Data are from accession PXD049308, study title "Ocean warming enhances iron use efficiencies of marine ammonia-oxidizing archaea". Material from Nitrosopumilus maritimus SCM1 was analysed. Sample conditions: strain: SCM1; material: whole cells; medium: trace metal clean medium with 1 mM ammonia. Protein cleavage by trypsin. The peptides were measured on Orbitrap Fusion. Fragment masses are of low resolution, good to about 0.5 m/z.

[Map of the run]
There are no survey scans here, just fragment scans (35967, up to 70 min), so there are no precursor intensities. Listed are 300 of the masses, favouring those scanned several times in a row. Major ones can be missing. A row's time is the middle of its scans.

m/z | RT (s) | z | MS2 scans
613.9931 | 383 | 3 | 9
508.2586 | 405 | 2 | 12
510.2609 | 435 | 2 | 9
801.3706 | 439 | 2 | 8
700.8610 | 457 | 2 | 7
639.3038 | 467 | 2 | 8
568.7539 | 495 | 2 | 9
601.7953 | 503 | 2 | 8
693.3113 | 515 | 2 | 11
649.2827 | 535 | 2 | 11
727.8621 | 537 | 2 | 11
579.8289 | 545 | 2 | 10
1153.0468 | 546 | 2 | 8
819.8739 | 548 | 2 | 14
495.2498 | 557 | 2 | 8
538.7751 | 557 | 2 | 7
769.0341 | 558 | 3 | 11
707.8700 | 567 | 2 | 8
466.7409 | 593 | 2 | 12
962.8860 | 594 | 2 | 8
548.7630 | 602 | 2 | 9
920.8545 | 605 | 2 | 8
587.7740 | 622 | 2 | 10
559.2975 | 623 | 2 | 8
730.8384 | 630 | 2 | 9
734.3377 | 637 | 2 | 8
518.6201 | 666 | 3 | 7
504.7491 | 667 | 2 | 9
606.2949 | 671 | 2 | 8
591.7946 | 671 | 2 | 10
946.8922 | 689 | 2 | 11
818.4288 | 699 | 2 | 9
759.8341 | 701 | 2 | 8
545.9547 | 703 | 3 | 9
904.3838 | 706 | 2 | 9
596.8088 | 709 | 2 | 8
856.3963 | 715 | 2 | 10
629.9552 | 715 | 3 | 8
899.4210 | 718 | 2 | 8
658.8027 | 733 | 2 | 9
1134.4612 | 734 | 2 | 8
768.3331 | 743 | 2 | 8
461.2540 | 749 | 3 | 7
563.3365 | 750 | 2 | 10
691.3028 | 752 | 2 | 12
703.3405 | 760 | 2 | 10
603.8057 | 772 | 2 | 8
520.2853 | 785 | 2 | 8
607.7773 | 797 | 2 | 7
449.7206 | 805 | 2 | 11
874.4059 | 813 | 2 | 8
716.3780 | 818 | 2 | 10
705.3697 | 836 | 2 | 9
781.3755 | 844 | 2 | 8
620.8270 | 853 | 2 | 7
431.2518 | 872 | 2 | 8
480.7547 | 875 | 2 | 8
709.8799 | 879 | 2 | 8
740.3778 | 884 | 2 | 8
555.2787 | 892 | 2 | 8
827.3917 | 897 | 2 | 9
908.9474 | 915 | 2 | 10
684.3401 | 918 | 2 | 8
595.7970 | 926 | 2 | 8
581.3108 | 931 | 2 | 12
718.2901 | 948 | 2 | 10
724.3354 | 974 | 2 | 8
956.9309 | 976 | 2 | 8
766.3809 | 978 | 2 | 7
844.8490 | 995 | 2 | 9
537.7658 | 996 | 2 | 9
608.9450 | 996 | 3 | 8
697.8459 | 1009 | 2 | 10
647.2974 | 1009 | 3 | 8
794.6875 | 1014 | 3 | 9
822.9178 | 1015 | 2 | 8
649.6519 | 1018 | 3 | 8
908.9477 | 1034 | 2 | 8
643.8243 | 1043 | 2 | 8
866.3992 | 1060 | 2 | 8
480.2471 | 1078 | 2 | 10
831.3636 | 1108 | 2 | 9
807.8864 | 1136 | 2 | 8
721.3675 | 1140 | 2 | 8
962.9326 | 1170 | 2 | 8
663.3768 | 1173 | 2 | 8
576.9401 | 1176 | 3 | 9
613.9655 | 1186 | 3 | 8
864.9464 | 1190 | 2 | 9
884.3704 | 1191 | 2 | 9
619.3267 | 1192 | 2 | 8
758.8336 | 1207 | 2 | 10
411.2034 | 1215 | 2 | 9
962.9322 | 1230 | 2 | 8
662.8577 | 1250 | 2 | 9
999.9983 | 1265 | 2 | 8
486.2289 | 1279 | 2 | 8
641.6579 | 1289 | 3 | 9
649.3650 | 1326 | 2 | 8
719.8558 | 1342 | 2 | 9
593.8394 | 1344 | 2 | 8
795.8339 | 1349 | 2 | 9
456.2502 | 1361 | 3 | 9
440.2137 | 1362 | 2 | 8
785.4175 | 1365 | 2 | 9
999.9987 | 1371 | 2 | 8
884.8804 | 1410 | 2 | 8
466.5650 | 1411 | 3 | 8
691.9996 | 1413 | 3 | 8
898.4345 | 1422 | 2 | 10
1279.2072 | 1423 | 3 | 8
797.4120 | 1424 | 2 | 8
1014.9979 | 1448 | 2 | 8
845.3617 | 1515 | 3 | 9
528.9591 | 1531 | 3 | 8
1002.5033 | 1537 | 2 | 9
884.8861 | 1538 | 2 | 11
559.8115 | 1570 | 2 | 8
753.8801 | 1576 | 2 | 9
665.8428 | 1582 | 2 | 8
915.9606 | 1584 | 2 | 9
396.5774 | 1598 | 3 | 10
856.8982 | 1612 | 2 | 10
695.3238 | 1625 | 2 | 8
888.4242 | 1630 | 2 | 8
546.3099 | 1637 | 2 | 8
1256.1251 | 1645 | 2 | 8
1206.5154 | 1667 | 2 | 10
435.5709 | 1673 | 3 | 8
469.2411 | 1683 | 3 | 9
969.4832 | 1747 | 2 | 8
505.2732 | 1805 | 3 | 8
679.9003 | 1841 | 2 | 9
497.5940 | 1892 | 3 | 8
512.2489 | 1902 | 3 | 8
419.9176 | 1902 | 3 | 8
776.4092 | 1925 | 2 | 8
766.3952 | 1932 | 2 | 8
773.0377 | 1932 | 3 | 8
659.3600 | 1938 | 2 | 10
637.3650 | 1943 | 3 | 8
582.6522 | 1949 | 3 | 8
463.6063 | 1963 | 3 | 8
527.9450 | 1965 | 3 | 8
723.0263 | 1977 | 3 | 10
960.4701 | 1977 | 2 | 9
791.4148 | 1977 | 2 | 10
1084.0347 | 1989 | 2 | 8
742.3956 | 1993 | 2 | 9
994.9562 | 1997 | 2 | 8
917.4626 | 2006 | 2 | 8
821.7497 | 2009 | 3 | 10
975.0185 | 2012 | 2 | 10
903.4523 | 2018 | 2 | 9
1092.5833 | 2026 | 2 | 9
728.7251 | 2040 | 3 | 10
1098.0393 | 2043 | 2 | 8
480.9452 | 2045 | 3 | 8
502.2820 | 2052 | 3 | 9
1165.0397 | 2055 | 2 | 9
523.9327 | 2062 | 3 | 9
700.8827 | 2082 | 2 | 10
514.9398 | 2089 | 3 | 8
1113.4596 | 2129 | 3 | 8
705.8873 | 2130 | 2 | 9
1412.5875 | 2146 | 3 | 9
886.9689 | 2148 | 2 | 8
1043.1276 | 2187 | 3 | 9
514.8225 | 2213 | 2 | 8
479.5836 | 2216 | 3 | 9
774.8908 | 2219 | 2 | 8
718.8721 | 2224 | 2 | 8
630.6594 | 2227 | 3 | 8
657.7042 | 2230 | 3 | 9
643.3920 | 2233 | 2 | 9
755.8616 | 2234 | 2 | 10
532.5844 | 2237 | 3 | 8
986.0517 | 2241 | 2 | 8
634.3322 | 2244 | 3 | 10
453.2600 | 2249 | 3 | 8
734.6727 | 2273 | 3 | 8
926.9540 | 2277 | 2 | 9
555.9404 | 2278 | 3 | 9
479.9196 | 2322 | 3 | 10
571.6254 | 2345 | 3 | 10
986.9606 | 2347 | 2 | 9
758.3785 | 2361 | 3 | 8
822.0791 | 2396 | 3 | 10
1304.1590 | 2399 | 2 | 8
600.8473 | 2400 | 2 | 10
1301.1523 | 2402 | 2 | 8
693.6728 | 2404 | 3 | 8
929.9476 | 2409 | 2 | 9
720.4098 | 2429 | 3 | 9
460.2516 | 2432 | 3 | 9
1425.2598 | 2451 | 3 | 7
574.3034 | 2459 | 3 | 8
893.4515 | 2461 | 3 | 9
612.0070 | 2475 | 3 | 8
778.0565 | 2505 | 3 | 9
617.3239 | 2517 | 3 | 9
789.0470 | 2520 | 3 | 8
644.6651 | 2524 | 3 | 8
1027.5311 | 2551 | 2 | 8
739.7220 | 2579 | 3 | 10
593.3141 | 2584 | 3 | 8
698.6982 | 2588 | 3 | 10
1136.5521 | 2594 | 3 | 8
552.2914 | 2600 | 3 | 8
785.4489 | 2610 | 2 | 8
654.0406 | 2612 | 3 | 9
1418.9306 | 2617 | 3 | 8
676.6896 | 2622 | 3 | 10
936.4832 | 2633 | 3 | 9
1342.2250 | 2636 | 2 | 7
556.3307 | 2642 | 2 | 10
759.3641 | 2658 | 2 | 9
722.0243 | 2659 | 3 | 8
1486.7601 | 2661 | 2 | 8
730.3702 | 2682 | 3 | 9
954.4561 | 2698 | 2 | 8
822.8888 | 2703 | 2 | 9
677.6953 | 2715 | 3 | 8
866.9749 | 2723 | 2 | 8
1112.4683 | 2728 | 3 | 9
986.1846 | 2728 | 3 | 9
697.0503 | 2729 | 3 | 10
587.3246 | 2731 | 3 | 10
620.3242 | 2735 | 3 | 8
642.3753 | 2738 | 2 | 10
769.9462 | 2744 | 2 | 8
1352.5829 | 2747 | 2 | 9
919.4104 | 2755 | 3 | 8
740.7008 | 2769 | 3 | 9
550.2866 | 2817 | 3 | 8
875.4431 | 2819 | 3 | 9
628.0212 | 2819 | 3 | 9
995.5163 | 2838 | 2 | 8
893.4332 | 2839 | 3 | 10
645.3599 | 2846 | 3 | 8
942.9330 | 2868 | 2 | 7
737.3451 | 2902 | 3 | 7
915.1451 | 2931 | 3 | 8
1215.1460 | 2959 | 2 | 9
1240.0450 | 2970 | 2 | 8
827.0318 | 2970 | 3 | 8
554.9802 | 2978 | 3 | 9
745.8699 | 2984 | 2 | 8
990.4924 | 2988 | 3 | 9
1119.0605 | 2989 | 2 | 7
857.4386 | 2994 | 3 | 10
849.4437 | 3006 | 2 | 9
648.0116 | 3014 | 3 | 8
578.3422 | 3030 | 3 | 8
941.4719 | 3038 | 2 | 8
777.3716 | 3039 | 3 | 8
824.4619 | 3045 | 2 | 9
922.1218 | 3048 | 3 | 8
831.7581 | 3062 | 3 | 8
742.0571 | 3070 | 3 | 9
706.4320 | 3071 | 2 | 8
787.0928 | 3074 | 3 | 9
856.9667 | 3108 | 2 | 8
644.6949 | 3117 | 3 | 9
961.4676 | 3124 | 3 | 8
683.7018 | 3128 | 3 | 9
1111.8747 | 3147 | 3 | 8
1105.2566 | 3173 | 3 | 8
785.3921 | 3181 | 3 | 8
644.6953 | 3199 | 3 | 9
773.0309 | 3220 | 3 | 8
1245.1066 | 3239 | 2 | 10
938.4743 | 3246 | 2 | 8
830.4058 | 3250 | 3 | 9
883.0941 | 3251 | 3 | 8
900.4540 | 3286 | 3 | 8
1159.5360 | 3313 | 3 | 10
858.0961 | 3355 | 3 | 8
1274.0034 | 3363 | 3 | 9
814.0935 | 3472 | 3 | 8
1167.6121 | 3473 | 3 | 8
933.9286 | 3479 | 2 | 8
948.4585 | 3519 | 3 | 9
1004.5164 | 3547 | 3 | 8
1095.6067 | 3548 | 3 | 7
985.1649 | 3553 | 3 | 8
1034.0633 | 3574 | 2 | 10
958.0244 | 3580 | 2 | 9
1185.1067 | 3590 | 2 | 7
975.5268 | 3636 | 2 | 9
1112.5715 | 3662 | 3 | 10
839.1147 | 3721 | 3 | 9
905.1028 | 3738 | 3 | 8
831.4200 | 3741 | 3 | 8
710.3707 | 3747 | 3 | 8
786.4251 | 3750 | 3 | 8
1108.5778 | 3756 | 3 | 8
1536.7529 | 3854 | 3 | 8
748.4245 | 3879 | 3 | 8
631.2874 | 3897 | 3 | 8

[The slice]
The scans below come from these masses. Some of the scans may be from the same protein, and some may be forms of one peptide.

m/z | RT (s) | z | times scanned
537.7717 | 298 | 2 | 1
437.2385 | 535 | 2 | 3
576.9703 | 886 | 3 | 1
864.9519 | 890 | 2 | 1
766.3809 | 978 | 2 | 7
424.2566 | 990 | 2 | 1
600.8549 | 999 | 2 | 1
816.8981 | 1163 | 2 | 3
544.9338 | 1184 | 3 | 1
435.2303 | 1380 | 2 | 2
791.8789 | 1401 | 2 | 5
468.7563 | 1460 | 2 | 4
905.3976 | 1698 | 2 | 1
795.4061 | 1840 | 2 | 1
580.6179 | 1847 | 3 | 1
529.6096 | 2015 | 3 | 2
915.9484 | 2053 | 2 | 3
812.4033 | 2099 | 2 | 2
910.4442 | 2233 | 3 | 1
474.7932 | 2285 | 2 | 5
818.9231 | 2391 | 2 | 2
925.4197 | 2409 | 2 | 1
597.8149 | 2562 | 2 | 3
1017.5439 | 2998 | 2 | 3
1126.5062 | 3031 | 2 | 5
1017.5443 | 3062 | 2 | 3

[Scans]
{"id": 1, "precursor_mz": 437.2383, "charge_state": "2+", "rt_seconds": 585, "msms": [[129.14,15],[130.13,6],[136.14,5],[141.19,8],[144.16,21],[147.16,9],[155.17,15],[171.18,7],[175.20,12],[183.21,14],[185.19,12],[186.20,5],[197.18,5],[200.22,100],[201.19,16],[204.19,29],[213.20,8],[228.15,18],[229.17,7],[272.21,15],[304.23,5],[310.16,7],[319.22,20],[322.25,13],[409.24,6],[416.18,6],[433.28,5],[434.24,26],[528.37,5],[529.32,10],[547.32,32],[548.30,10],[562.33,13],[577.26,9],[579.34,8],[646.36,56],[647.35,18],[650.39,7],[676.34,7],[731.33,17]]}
Peptide matches: {"NIVIDDGK": "confident"}
Protein: Dihydropyrimidinase (Nmar_0214, A9A2Y2)
Identified fragments: 147.16: y1, 204.19: y2, 319.22: y3, 434.24: y4, 547.32: y5, 646.36: y6, 228.15: b2, 129.14: y1-H2O, 416.18: y4-H2O, 529.32: y5-H2O, 310.16: b3-NH3, 200.22: a2, 548.30: y5 isotope, 647.35: y6 isotope

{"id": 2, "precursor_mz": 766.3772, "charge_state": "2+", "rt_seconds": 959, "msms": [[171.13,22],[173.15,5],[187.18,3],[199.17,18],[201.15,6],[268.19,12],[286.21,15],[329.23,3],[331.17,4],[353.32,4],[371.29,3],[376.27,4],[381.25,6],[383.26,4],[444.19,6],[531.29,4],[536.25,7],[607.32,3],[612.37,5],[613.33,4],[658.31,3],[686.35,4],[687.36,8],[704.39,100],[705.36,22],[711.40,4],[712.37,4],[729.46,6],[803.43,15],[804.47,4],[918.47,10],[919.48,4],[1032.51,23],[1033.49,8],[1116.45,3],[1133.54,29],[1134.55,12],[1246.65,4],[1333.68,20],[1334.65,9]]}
Peptide matches: {"VVSLTNDVPAC[Carbamidomethyl]DNK": "confident"}
Protein: Dihydropyrimidinase (Nmar_0214, A9A2Y2)
Identified fragments: 376.27: y3, 536.25: y4, 607.32: y5, 704.39: y6, 803.43: y7, 918.47: y8, 1032.51: y9, 1133.54: y10, 1246.65: y11, 1333.68: y12, 199.17: b2, 286.21: b3, 729.46: b7, 686.35: y6-H2O, 687.36: y6-NH3, 1116.45: y10-NH3, 268.19: b3-H2O, 381.25: b4-H2O, 711.40: b7-H2O, 171.13: a2, 371.29: a4, 705.36: y6 isotope, 804.47: y7 isotope, 919.48: y8 isotope, 1033.49: y9 isotope, 1134.55: y10 isotope, 1334.65: y12 isotope

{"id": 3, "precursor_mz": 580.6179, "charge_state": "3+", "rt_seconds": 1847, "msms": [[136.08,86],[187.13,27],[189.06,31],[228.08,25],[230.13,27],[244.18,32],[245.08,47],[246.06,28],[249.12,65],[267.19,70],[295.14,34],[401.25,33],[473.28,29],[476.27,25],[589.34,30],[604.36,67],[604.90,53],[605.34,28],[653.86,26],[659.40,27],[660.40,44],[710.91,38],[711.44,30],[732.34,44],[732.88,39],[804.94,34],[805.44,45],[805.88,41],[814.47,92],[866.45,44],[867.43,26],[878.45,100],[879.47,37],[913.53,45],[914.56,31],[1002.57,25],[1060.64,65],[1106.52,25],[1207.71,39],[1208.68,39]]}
Peptide matches: {"MGMNVFFVNGNKPER": "confident"}
Protein: Isopentenyl phosphate kinase (Nmar_0314, A9A426)
Identified fragments: 401.25: y3, 814.47: y7, 913.53: y8, 1060.64: y9, 1207.71: y10, 604.36: y10++, 653.86: y11++, 710.91: y12++, 804.94: y14++, 189.06: b2, 914.56: y8 isotope

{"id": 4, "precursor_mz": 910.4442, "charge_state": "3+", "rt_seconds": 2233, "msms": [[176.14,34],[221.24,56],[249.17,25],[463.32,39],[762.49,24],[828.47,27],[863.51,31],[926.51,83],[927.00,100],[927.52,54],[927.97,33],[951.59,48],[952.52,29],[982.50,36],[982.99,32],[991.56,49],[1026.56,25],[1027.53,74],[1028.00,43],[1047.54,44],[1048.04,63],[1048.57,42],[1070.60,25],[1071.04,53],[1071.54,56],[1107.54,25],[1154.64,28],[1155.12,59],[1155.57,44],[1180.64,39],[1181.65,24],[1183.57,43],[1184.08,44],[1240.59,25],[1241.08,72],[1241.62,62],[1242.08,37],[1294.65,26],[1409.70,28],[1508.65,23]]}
Peptide matches: {"FSTSNVIEPVFVDNPSEHGYSYIK": "probable"}
Protein: Uncharacterized protein (Nmar_1419, A9A3Q3)
Identified fragments: 1180.64: y10, 1294.65: y11, 1409.70: y12, 1508.65: y13, 828.47: y14++, 926.51: y16++, 1047.54: y18++, 1181.65: y10 isotope

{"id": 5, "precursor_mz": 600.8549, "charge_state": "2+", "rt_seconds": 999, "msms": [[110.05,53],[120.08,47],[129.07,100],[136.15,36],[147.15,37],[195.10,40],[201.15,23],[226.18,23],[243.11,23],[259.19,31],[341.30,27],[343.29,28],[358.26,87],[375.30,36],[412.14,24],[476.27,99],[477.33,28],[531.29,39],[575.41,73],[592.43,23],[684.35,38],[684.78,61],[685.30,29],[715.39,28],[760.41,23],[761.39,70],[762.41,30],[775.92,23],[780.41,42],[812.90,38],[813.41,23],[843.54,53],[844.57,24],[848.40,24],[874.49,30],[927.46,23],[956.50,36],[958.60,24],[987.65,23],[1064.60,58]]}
Peptide matches: {"KPEYVLIPNK": "probable"}
Protein: Uncharacterized protein (Nmar_1355, A9A2L2)
Identified fragments: 147.15: y1, 358.26: y3, 226.18: b2, 843.54: b7, 129.07: y1-H2O, 243.11: y2-H2O, 341.30: y3-NH3, 958.60: y8-NH3, 136.15: imm(Y), 844.57: b7 isotope

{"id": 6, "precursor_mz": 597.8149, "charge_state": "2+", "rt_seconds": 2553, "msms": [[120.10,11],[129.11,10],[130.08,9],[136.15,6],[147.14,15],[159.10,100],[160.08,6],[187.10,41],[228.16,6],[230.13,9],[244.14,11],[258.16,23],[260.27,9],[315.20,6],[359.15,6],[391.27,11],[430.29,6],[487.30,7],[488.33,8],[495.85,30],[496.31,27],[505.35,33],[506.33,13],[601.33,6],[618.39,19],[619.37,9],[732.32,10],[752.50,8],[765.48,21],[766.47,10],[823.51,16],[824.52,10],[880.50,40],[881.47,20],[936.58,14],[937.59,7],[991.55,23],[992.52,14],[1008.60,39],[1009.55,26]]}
Peptide matches: {"SVQDFINMIK": "confident"}
Protein: GTP cyclohydrolase III (gch3, A9A632)
Identified fragments: 147.14: y1, 260.27: y2, 391.27: y3, 505.35: y4, 618.39: y5, 765.48: y6, 880.50: y7, 1008.60: y8, 187.10: b2, 315.20: b3, 430.29: b4, 129.11: y1-H2O, 487.30: y4-H2O, 488.33: y4-NH3, 601.33: y5-NH3, 991.55: y8-NH3, 495.85: y8-H2O++, 159.10: a2, 120.10: imm(F), 506.33: y4 isotope, 619.37: y5 isotope, 766.47: y6 isotope, 881.47: y7 isotope, 992.52: y8-NH3 isotope, 1009.55: y8 isotope

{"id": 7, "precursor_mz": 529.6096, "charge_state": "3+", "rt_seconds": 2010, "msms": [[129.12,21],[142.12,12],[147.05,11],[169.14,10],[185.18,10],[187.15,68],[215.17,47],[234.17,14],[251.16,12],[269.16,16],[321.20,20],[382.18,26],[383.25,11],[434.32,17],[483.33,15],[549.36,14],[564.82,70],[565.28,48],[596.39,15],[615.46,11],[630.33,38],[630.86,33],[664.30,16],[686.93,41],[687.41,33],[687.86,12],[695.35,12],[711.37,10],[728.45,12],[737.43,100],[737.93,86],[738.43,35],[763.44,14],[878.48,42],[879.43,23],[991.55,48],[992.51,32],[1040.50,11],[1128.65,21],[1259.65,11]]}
Peptide matches: {"ITIMHLDVDDLSSK": "confident"}
Protein: GTP cyclohydrolase III (gch3, A9A632)
Identified fragments: 147.05: y1, 234.17: y2, 321.20: y3, 434.32: y4, 549.36: y5, 664.30: y6, 763.44: y7, 382.18: y7++, 878.48: y8, 991.55: y9, 1128.65: y10, 564.82: y10++, 1259.65: y11, 630.33: y11++, 686.93: y12++, 737.43: y13++, 215.17: b2, 596.39: b5, 129.12: y1-H2O, 728.45: y13-H2O++, 187.15: a2, 879.43: y8 isotope, 992.51: y9 isotope

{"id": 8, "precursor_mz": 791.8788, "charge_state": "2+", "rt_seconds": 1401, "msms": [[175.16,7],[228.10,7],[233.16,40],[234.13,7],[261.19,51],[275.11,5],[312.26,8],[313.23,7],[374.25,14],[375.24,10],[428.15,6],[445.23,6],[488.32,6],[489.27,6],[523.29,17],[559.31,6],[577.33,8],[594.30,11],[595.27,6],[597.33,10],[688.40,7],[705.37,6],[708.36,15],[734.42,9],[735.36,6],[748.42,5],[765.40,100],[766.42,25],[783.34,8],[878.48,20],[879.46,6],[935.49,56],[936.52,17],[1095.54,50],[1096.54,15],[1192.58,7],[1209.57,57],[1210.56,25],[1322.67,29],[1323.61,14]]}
Peptide matches: {"IFLNC[Carbamidomethyl]GIGNASTC[Carbamidomethyl]R": "confident"}
Protein: GTP cyclohydrolase III (gch3, A9A632)
Identified fragments: 175.16: y1, 523.29: y4, 594.30: y5, 708.36: y6, 765.40: y7, 878.48: y8, 935.49: y9, 1095.54: y10, 1209.57: y11, 1322.67: y12, 261.19: b2, 374.25: b3, 488.32: b4, 705.37: b6, 577.33: y5-NH3, 748.42: y7-NH3, 1192.58: y11-NH3, 688.40: b6-NH3, 233.16: a2, 595.27: y5 isotope, 766.42: y7 isotope, 879.46: y8 isotope, 936.52: y9 isotope, 1096.54: y10 isotope, 1210.56: y11 isotope, 1323.61: y12 isotope

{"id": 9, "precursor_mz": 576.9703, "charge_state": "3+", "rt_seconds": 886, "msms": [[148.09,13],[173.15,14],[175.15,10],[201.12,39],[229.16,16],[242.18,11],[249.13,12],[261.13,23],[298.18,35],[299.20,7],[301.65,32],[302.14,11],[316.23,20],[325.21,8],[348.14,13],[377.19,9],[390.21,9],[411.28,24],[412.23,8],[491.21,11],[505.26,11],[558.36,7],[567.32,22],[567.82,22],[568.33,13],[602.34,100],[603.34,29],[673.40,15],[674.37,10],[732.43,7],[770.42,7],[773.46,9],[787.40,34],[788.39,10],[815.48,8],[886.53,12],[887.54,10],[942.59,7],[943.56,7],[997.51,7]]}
Peptide matches: {"IKPYETPLNAPQSDR": "confident"}
Protein: Uncharacterized protein (Nmar_1355, A9A2L2)
Identified fragments: 175.15: y1, 377.19: y3, 505.26: y4, 602.34: y5, 301.65: y5++, 673.40: y6, 787.40: y7, 997.51: y9, 242.18: b2, 316.23: b5++, 732.43: b6, 942.59: b8, 770.42: y7-NH3, 603.34: y5 isotope, 788.39: y7 isotope

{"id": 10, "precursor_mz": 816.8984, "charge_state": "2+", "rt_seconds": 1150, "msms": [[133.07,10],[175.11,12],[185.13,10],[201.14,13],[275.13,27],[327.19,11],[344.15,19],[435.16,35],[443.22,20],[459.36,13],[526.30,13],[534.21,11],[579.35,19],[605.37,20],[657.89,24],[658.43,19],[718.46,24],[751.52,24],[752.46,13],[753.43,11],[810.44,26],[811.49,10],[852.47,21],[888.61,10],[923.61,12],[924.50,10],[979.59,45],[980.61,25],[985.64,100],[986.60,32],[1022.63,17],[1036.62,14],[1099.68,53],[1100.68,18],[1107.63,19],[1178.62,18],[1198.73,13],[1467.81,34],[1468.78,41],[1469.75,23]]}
Peptide matches: {"TESHAAAIGGVTTMMR": "probable", "C[Carbamidomethyl]NC[Carbamidomethyl]VNPGIINSGSIK": "unlikely"}
More than one peptide fits the precursor and some of the fragments.
Protein: Dihydropyrimidinase (Nmar_0214, A9A2Y2)
Identified fragments for the first candidate: 175.11: y1, 852.47: y8, 1036.62: y10, 1107.63: y11, 1178.62: y12, 658.43: y13++, 526.30: b5, 579.35: b6-H2O, 810.44: a9

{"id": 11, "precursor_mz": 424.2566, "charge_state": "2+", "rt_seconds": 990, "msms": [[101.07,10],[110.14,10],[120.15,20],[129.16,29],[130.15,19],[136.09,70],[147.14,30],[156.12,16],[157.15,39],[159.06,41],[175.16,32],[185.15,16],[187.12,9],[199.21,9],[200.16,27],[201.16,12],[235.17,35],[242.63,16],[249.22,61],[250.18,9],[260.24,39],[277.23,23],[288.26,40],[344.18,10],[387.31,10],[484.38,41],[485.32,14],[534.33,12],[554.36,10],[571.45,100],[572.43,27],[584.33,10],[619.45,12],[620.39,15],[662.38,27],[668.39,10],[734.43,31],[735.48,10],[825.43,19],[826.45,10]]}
Peptide matches: {"LYSPIVR": "confident"}
Protein: Uncharacterized protein (Nmar_1419, A9A3Q3)
Identified fragments: 175.16: y1, 387.31: y3, 484.38: y4, 242.63: y4++, 571.45: y5, 734.43: y6, 277.23: b2, 157.15: y1-H2O, 554.36: y5-NH3, 249.22: a2, 136.09: imm(Y), 485.32: y4 isotope, 572.43: y5 isotope, 735.48: y6 isotope

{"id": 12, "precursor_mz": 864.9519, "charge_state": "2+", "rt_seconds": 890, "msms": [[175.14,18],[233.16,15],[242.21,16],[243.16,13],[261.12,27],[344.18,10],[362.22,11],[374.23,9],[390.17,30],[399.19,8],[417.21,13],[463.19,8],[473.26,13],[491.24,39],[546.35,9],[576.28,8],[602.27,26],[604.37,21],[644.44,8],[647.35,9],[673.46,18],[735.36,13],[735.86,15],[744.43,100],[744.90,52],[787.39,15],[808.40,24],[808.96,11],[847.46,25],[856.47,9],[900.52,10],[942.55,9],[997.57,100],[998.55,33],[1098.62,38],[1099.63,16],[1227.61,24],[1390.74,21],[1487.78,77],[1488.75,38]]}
Same neutral mass as scan 9, in a different charge state and at about the same time. Recurring here: scan 9's b2, b8, y1, y5, y6, y7 and y9.
Peptide matches: {"IKPYETPLNAPQSDR": "confident"}
Protein: Uncharacterized protein (Nmar_1355, A9A2L2)
Identified fragments: 175.14: y1, 602.27: y5, 673.46: y6, 787.39: y7, 900.52: y8, 997.57: y9, 1098.62: y10, 1227.61: y11, 1390.74: y12, 1487.78: y13, 744.43: y13++, 808.40: y14++, 242.21: b2, 942.55: b8, 735.36: y13-H2O++, 998.55: y9 isotope, 1099.63: y10 isotope, 1488.75: y13 isotope

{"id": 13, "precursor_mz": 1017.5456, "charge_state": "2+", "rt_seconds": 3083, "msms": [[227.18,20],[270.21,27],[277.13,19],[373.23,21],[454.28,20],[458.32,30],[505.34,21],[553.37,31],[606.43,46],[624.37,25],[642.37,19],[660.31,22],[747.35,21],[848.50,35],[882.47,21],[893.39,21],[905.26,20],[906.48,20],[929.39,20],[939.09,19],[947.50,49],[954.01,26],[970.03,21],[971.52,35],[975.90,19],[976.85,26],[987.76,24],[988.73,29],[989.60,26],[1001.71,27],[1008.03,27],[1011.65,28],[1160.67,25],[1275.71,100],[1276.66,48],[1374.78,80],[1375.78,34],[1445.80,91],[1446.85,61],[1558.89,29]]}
Peptide matches: {"STVSTLAVDNVVEITGGPFK": "confident"}
Protein: Transcription elongation factor Spt5 (spt5, A9A583)
Identified fragments: 505.34: y5, 606.43: y6, 848.50: y8, 947.50: y9, 1160.67: y11, 1275.71: y12, 1374.78: y13, 1445.80: y14, 1558.89: y15, 660.31: b7, 277.13: y2-NH3, 373.23: y3-H2O, 270.21: b3-H2O, 458.32: b5-H2O, 642.37: b7-H2O, 971.52: b10-NH3, 1276.66: y12 isotope, 1375.78: y13 isotope, 1446.85: y14 isotope

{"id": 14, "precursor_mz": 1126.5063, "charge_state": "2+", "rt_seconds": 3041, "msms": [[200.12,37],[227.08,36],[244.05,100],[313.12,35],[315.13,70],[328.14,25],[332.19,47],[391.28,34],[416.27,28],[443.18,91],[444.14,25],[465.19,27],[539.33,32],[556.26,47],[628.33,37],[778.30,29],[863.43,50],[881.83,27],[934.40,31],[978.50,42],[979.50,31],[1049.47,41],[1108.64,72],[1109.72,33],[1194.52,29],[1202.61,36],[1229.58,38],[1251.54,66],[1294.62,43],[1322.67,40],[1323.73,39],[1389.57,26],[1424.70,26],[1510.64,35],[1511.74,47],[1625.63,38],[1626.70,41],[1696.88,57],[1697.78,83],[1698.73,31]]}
Peptide matches: {"NSLTFFMGGDNFMVVASDDGK": "possible"}
Protein: GTP cyclohydrolase III (gch3, A9A632), if the peptide is right
Identified fragments: 315.13: b3, 416.27: b4

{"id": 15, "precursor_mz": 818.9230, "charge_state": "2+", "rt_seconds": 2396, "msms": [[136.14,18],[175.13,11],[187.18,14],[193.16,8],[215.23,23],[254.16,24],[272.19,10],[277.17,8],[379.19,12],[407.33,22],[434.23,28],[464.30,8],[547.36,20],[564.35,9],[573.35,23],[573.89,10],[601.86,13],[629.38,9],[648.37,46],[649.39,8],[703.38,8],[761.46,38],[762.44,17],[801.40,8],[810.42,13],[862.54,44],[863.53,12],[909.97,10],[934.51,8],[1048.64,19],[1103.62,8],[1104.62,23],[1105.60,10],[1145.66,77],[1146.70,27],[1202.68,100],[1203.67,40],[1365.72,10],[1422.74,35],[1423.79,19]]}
Peptide matches: {"ITGYGPWTLTLGSDR": "confident"}
Protein: GTP cyclohydrolase III (gch3, A9A632)
Identified fragments: 175.13: y1, 434.23: y4, 547.36: y5, 648.37: y6, 761.46: y7, 862.54: y8, 1048.64: y9, 1145.66: y10, 573.35: y10++, 1202.68: y11, 601.86: y11++, 1365.72: y12, 1422.74: y13, 215.23: b2, 272.19: b3, 564.35: y10-H2O++, 254.16: b3-H2O, 187.18: a2, 407.33: a4, 464.30: a5, 136.14: imm(Y), 649.39: y6 isotope, 863.53: y8 isotope, 1146.70: y10 isotope, 1423.79: y13 isotope

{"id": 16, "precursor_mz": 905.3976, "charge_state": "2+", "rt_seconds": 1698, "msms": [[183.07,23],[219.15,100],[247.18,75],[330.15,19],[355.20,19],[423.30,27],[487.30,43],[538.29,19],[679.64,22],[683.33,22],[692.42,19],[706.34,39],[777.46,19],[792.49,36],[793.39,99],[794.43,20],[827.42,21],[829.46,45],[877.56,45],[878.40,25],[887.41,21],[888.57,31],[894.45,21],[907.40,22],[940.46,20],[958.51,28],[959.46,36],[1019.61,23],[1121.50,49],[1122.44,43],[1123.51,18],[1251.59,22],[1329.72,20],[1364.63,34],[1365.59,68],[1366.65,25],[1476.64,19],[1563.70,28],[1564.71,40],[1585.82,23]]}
Peptide matches: unidentified

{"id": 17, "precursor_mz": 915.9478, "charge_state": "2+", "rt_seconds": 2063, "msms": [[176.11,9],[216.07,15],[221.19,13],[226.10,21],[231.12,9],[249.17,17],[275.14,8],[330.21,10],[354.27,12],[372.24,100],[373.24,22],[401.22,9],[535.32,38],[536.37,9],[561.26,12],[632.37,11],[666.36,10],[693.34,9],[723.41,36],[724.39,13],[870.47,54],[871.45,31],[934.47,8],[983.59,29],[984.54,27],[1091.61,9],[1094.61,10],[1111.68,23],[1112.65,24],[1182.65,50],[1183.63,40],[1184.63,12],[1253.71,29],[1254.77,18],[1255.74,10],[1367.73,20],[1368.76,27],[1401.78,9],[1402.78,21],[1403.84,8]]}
Peptide matches: {"FTSQNAAQIFGMYPQK": "confident"}
Protein: Dihydropyrimidinase (Nmar_0214, A9A2Y2)
Identified fragments: 275.14: y2, 372.24: y3, 535.32: y4, 666.36: y5, 723.41: y6, 870.47: y7, 983.59: y8, 1111.68: y9, 1182.65: y10, 1253.71: y11, 1367.73: y12, 249.17: b2, 354.27: y3-H2O, 1094.61: y9-NH3, 231.12: b2-H2O, 561.26: b5-NH3, 632.37: b6-NH3, 1091.61: b10-NH3, 221.19: a2, 373.24: y3 isotope, 536.37: y4 isotope, 724.39: y6 isotope, 871.45: y7 isotope, 1183.63: y10 isotope, 1254.77: y11 isotope

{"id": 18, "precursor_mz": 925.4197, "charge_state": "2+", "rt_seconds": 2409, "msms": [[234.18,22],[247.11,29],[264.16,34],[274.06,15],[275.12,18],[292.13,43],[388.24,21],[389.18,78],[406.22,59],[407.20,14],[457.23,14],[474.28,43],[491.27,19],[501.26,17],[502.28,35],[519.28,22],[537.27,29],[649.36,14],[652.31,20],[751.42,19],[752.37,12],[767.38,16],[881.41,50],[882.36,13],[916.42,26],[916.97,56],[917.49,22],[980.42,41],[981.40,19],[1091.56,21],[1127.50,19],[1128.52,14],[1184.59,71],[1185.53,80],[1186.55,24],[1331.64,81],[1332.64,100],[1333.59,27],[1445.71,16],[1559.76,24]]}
Peptide matches: {"QYNIFGFVNDDTSDSK": "confident"}
Protein: GTP cyclohydrolase III (gch3, A9A632)
Identified fragments: 234.18: y2, 537.27: y5, 652.31: y6, 767.38: y7, 881.41: y8, 980.42: y9, 1127.50: y10, 1184.59: y11, 1331.64: y12, 292.13: b2, 406.22: b3, 519.28: b4, 274.06: b2-H2O, 275.12: b2-NH3, 388.24: b3-H2O, 389.18: b3-NH3, 501.26: b4-H2O, 502.28: b4-NH3, 649.36: b5-NH3, 264.16: a2, 491.27: a4, 916.42: p-H2O++, 407.20: b3 isotope, 882.36: y8 isotope, 981.40: y9 isotope, 1128.52: y10 isotope

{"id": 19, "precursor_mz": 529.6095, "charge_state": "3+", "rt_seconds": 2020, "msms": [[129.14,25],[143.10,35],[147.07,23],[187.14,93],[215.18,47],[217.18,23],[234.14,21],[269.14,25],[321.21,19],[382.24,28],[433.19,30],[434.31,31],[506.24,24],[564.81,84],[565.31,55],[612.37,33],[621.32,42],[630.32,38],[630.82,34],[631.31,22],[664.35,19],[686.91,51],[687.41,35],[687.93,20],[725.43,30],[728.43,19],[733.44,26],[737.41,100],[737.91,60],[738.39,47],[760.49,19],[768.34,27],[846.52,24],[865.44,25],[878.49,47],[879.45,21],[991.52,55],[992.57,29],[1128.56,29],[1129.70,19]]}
Same precursor as scan 7 and at about the same time. Shared peaks include scan 7's y7++, y8, y9, y10, y10++, y11++, y12++ and y13++.
Peptide matches: {"ITIMHLDVDDLSSK": "confident"}
Protein: GTP cyclohydrolase III (gch3, A9A632)
Identified fragments: 147.07: y1, 234.14: y2, 321.21: y3, 434.31: y4, 664.35: y6, 382.24: y7++, 878.49: y8, 991.52: y9, 1128.56: y10, 564.81: y10++, 630.32: y11++, 686.91: y12++, 737.41: y13++, 215.18: b2, 129.14: y1-H2O, 217.18: y2-NH3, 728.43: y13-H2O++, 187.14: a2, 879.45: y8 isotope, 992.57: y9 isotope, 1129.70: y10 isotope

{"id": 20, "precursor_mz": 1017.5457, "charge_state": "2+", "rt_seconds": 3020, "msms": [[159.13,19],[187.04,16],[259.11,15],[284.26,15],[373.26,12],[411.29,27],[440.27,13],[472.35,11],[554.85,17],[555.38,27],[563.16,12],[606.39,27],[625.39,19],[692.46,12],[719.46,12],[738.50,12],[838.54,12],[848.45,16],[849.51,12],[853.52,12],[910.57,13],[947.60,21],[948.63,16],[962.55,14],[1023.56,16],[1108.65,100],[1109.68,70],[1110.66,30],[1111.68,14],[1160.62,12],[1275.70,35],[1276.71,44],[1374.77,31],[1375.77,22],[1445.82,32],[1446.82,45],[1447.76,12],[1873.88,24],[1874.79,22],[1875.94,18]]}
Same precursor as scan 13. The peaks in common include scan 13's y6, y8, y9, y11, y12, y13 and y14.
Peptide matches: {"STVSTLAVDNVVEITGGPFK": "probable"}
Protein: Transcription elongation factor Spt5 (spt5, A9A583)
Identified fragments: 606.39: y6, 719.46: y7, 848.45: y8, 947.60: y9, 1160.62: y11, 1275.70: y12, 1374.77: y13, 1445.82: y14, 373.26: y3-H2O, 948.63: y9 isotope, 1375.77: y13 isotope

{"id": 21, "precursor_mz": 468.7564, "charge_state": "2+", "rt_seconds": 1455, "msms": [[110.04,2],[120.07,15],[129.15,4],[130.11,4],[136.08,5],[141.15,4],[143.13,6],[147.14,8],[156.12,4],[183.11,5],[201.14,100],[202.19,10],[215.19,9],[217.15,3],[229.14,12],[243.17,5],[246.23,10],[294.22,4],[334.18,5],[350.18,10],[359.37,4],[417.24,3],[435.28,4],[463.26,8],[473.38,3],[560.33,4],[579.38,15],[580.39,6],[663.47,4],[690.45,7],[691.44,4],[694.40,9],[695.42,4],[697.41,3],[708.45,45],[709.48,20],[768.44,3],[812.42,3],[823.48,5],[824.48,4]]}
Peptide matches: {"DIEGYLVK": "confident"}
Protein: Transcription elongation factor Spt5 (spt5, A9A583)
Identified fragments: 147.14: y1, 246.23: y2, 359.37: y3, 579.38: y5, 708.45: y6, 229.14: b2, 129.15: y1-H2O, 690.45: y6-H2O, 560.33: b5-H2O, 201.14: a2, 663.47: a6, 136.08: imm(Y), 580.39: y5 isotope, 709.48: y6 isotope

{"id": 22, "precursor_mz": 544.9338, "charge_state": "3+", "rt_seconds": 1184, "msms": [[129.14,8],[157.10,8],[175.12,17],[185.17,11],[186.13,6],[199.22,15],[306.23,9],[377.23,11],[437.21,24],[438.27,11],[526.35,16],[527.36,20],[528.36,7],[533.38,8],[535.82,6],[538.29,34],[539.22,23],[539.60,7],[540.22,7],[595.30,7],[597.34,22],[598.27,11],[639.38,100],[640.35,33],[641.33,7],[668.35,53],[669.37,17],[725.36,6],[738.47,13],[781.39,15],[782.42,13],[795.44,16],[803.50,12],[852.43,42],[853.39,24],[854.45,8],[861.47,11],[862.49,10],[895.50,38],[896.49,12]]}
Same neutral mass as scan 10, in a different charge state. Shared peaks include that scan's b5, y1 and y8.
Peptide matches: {"TESHAAAIGGVTTMMR": "confident"}
Protein: Dihydropyrimidinase (Nmar_0214, A9A2Y2)
Identified fragments: 175.12: y1, 306.23: y2, 437.21: y3, 538.29: y4, 639.38: y5, 738.47: y6, 795.44: y7, 852.43: y8, 526.35: b5, 597.34: b6, 668.35: b7, 781.39: b8, 895.50: b10, 157.10: y1-H2O, 598.27: b6 isotope, 640.35: y5 isotope, 669.37: b7 isotope, 853.39: y8 isotope, 896.49: b10 isotope

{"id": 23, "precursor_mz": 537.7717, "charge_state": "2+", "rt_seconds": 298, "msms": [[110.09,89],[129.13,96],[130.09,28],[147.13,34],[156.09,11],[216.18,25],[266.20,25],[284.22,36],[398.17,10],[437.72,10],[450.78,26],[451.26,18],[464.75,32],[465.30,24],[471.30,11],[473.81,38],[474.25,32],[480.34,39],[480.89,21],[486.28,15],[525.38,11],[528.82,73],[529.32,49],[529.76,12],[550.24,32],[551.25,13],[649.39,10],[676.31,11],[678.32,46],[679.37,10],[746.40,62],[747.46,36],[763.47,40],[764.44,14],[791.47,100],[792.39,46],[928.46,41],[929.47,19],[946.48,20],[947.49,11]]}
Peptide matches: {"DRYDQIHK": "confident"}
Protein: Uncharacterized protein (Nmar_1355, A9A2L2)
Identified fragments: 147.13: y1, 284.22: y2, 525.38: y4, 480.34: y7++, 550.24: b4, 678.32: b5, 791.47: b6, 928.46: b7, 464.75: b7++, 129.13: y1-H2O, 266.20: y2-H2O, 471.30: y7-H2O++, 528.82: p-H2O++, 110.09: imm(H), 551.25: b4 isotope, 679.37: b5 isotope, 792.39: b6 isotope, 929.47: b7 isotope

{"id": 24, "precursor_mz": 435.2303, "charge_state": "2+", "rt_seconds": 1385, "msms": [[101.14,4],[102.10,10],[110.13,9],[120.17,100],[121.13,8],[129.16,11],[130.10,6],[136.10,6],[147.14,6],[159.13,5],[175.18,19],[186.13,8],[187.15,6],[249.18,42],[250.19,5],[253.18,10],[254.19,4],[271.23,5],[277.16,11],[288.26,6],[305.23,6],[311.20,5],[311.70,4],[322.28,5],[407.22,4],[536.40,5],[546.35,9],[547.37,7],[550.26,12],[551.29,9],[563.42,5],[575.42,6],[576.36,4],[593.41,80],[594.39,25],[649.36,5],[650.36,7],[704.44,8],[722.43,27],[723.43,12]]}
Peptide matches: {"FEGTLFR": "confident"}
Protein: Isopentenyl phosphate kinase (Nmar_0314, A9A426)
Identified fragments: 175.18: y1, 322.28: y2, 536.40: y4, 593.41: y5, 722.43: y6, 277.16: b2, 305.23: y2-NH3, 575.42: y5-H2O, 704.44: y6-H2O, 249.18: a2, 407.22: a4, 594.39: y5 isotope, 723.43: y6 isotope

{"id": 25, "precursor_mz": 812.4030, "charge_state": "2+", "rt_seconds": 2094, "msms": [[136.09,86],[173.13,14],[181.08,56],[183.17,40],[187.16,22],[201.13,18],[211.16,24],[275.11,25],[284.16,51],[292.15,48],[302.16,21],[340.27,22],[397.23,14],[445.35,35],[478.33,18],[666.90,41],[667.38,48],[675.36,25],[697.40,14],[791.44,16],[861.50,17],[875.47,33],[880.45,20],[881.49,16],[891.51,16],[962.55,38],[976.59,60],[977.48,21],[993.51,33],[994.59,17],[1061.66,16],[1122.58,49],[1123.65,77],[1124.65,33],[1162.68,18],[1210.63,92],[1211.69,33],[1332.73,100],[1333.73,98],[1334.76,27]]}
Peptide matches: {"YQPIELEDMSSLAK": "probable"}
Protein: Uncharacterized protein (Nmar_1419, A9A3Q3)
Identified fragments: 880.45: y8, 993.51: y9, 1122.58: y10, 1332.73: y12, 666.90: y12++, 292.15: b2, 201.13: y2-NH3, 275.11: b2-NH3, 994.59: y9 isotope, 1333.73: y12 isotope

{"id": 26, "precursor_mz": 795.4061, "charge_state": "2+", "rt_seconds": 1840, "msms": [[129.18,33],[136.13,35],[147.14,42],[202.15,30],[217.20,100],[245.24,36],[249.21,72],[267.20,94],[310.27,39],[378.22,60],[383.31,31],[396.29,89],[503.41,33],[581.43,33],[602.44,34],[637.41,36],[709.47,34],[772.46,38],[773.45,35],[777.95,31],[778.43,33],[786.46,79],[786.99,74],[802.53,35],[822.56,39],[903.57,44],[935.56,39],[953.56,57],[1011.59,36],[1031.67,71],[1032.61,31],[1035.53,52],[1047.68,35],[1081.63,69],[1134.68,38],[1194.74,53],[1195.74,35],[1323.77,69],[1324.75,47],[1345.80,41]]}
Peptide matches: {"EHELQMLQASLYK": "confident"}
Protein: GTP cyclohydrolase III (gch3, A9A632)
Identified fragments: 147.14: y1, 310.27: y2, 581.43: y5, 709.47: y6, 822.56: y7, 953.56: y8, 1081.63: y9, 1194.74: y10, 1323.77: y11, 267.20: b2, 396.29: b3, 637.41: b5, 129.18: y1-H2O, 249.21: b2-H2O, 378.22: b3-H2O, 786.46: p-H2O++, 136.13: imm(Y), 1195.74: y10 isotope, 1324.75: y11 isotope

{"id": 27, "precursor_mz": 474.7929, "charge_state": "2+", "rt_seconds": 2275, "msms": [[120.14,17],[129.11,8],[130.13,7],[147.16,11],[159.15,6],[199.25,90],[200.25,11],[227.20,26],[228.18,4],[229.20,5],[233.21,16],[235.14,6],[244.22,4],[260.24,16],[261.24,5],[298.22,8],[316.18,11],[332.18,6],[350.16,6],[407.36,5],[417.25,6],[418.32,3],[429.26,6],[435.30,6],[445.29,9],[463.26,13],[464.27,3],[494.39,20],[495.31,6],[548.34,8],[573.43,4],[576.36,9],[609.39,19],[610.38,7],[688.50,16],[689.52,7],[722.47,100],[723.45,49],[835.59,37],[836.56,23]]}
Peptide matches: {"IILDSFLK": "confident"}
Protein: Isopentenyl phosphate kinase (Nmar_0314, A9A426)
Identified fragments: 147.16: y1, 260.24: y2, 407.36: y3, 494.39: y4, 609.39: y5, 722.47: y6, 835.59: y7, 227.20: b2, 129.11: y1-H2O, 199.25: a2, 120.14: imm(F), 495.31: y4 isotope, 610.38: y5 isotope, 723.45: y6 isotope, 836.56: y7 isotope

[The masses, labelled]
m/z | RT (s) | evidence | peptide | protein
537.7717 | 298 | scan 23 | DRYDQIHK | Uncharacterized protein (A9A2L2)
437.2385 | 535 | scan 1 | NIVIDDGK | Dihydropyrimidinase (A9A2Y2)
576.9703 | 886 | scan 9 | IKPYETPLNAPQSDR | Uncharacterized protein (A9A2L2)
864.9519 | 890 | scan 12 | IKPYETPLNAPQSDR | Uncharacterized protein (A9A2L2)
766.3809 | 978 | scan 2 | VVSLTNDVPAC[Carbamidomethyl]DNK | Dihydropyrimidinase (A9A2Y2)
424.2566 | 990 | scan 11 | LYSPIVR | Uncharacterized protein (A9A3Q3)
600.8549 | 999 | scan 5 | KPEYVLIPNK | Uncharacterized protein (A9A2L2)
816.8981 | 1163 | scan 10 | TESHAAAIGGVTTMMR | Dihydropyrimidinase (A9A2Y2)
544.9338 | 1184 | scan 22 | TESHAAAIGGVTTMMR | Dihydropyrimidinase (A9A2Y2)
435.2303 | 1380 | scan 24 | FEGTLFR | Isopentenyl phosphate kinase (A9A426)
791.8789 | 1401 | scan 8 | IFLNC[Carbamidomethyl]GIGNASTC[Carbamidomethyl]R | gch3
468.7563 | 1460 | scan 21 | DIEGYLVK | spt5
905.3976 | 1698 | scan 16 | unlabelled | -
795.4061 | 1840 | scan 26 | EHELQMLQASLYK | gch3
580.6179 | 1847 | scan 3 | MGMNVFFVNGNKPER | Isopentenyl phosphate kinase (A9A426)
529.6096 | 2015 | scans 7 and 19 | ITIMHLDVDDLSSK | gch3
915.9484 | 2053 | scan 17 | FTSQNAAQIFGMYPQK | Dihydropyrimidinase (A9A2Y2)
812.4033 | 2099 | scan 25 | YQPIELEDMSSLAK | Uncharacterized protein (A9A3Q3)
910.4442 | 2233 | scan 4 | FSTSNVIEPVFVDNPSEHGYSYIK | Uncharacterized protein (A9A3Q3)
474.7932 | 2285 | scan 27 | IILDSFLK | Isopentenyl phosphate kinase (A9A426)
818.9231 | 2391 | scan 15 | ITGYGPWTLTLGSDR | gch3
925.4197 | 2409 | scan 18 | QYNIFGFVNDDTSDSK | gch3
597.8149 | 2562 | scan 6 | SVQDFINMIK | gch3
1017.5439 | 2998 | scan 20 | STVSTLAVDNVVEITGGPFK | spt5
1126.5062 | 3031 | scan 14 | NSLTFFMGGDNFMVVASDDGK (uncertain) | gch3, if the peptide is right
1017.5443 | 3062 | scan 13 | STVSTLAVDNVVEITGGPFK | spt5

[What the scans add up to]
- Scans 1, 2, 10, 17 and 22: 4 peptides of Dihydropyrimidinase (Nmar_0214, A9A2Y2). These scans cover residues 22-43, 74-89 and 372-387 of its 464 residues.
- Scans 3, 24 and 27: 3 peptides of Isopentenyl phosphate kinase (Nmar_0314, A9A426). These scans cover residues 83-90, 215-229 and 239-245 of its 247 residues.
- Scans 4, 11 and 25: 3 peptides of Uncharacterized protein (Nmar_1419, A9A3Q3). These scans cover residues 96-102, 120-133 and 186-209 of its 227 residues.
- Scans 5, 9, 12 and 23: 3 peptides of Uncharacterized protein (Nmar_1355, A9A2L2). These scans cover residues 48-72 and 147-154 of its 228 residues.
- Scans 6, 7, 8, 15, 18, 19 and 26: 6 peptides of GTP cyclohydrolase III (gch3, A9A632). These scans cover residues 9-36, 114-143, 193-202 and 207-220 of its 251 residues. Scan 14 may belong here too.
- Scans 13, 20 and 21: 2 peptides of Transcription elongation factor Spt5 (spt5, A9A583). These scans cover residues 82-89 and 91-110 of its 152 residues.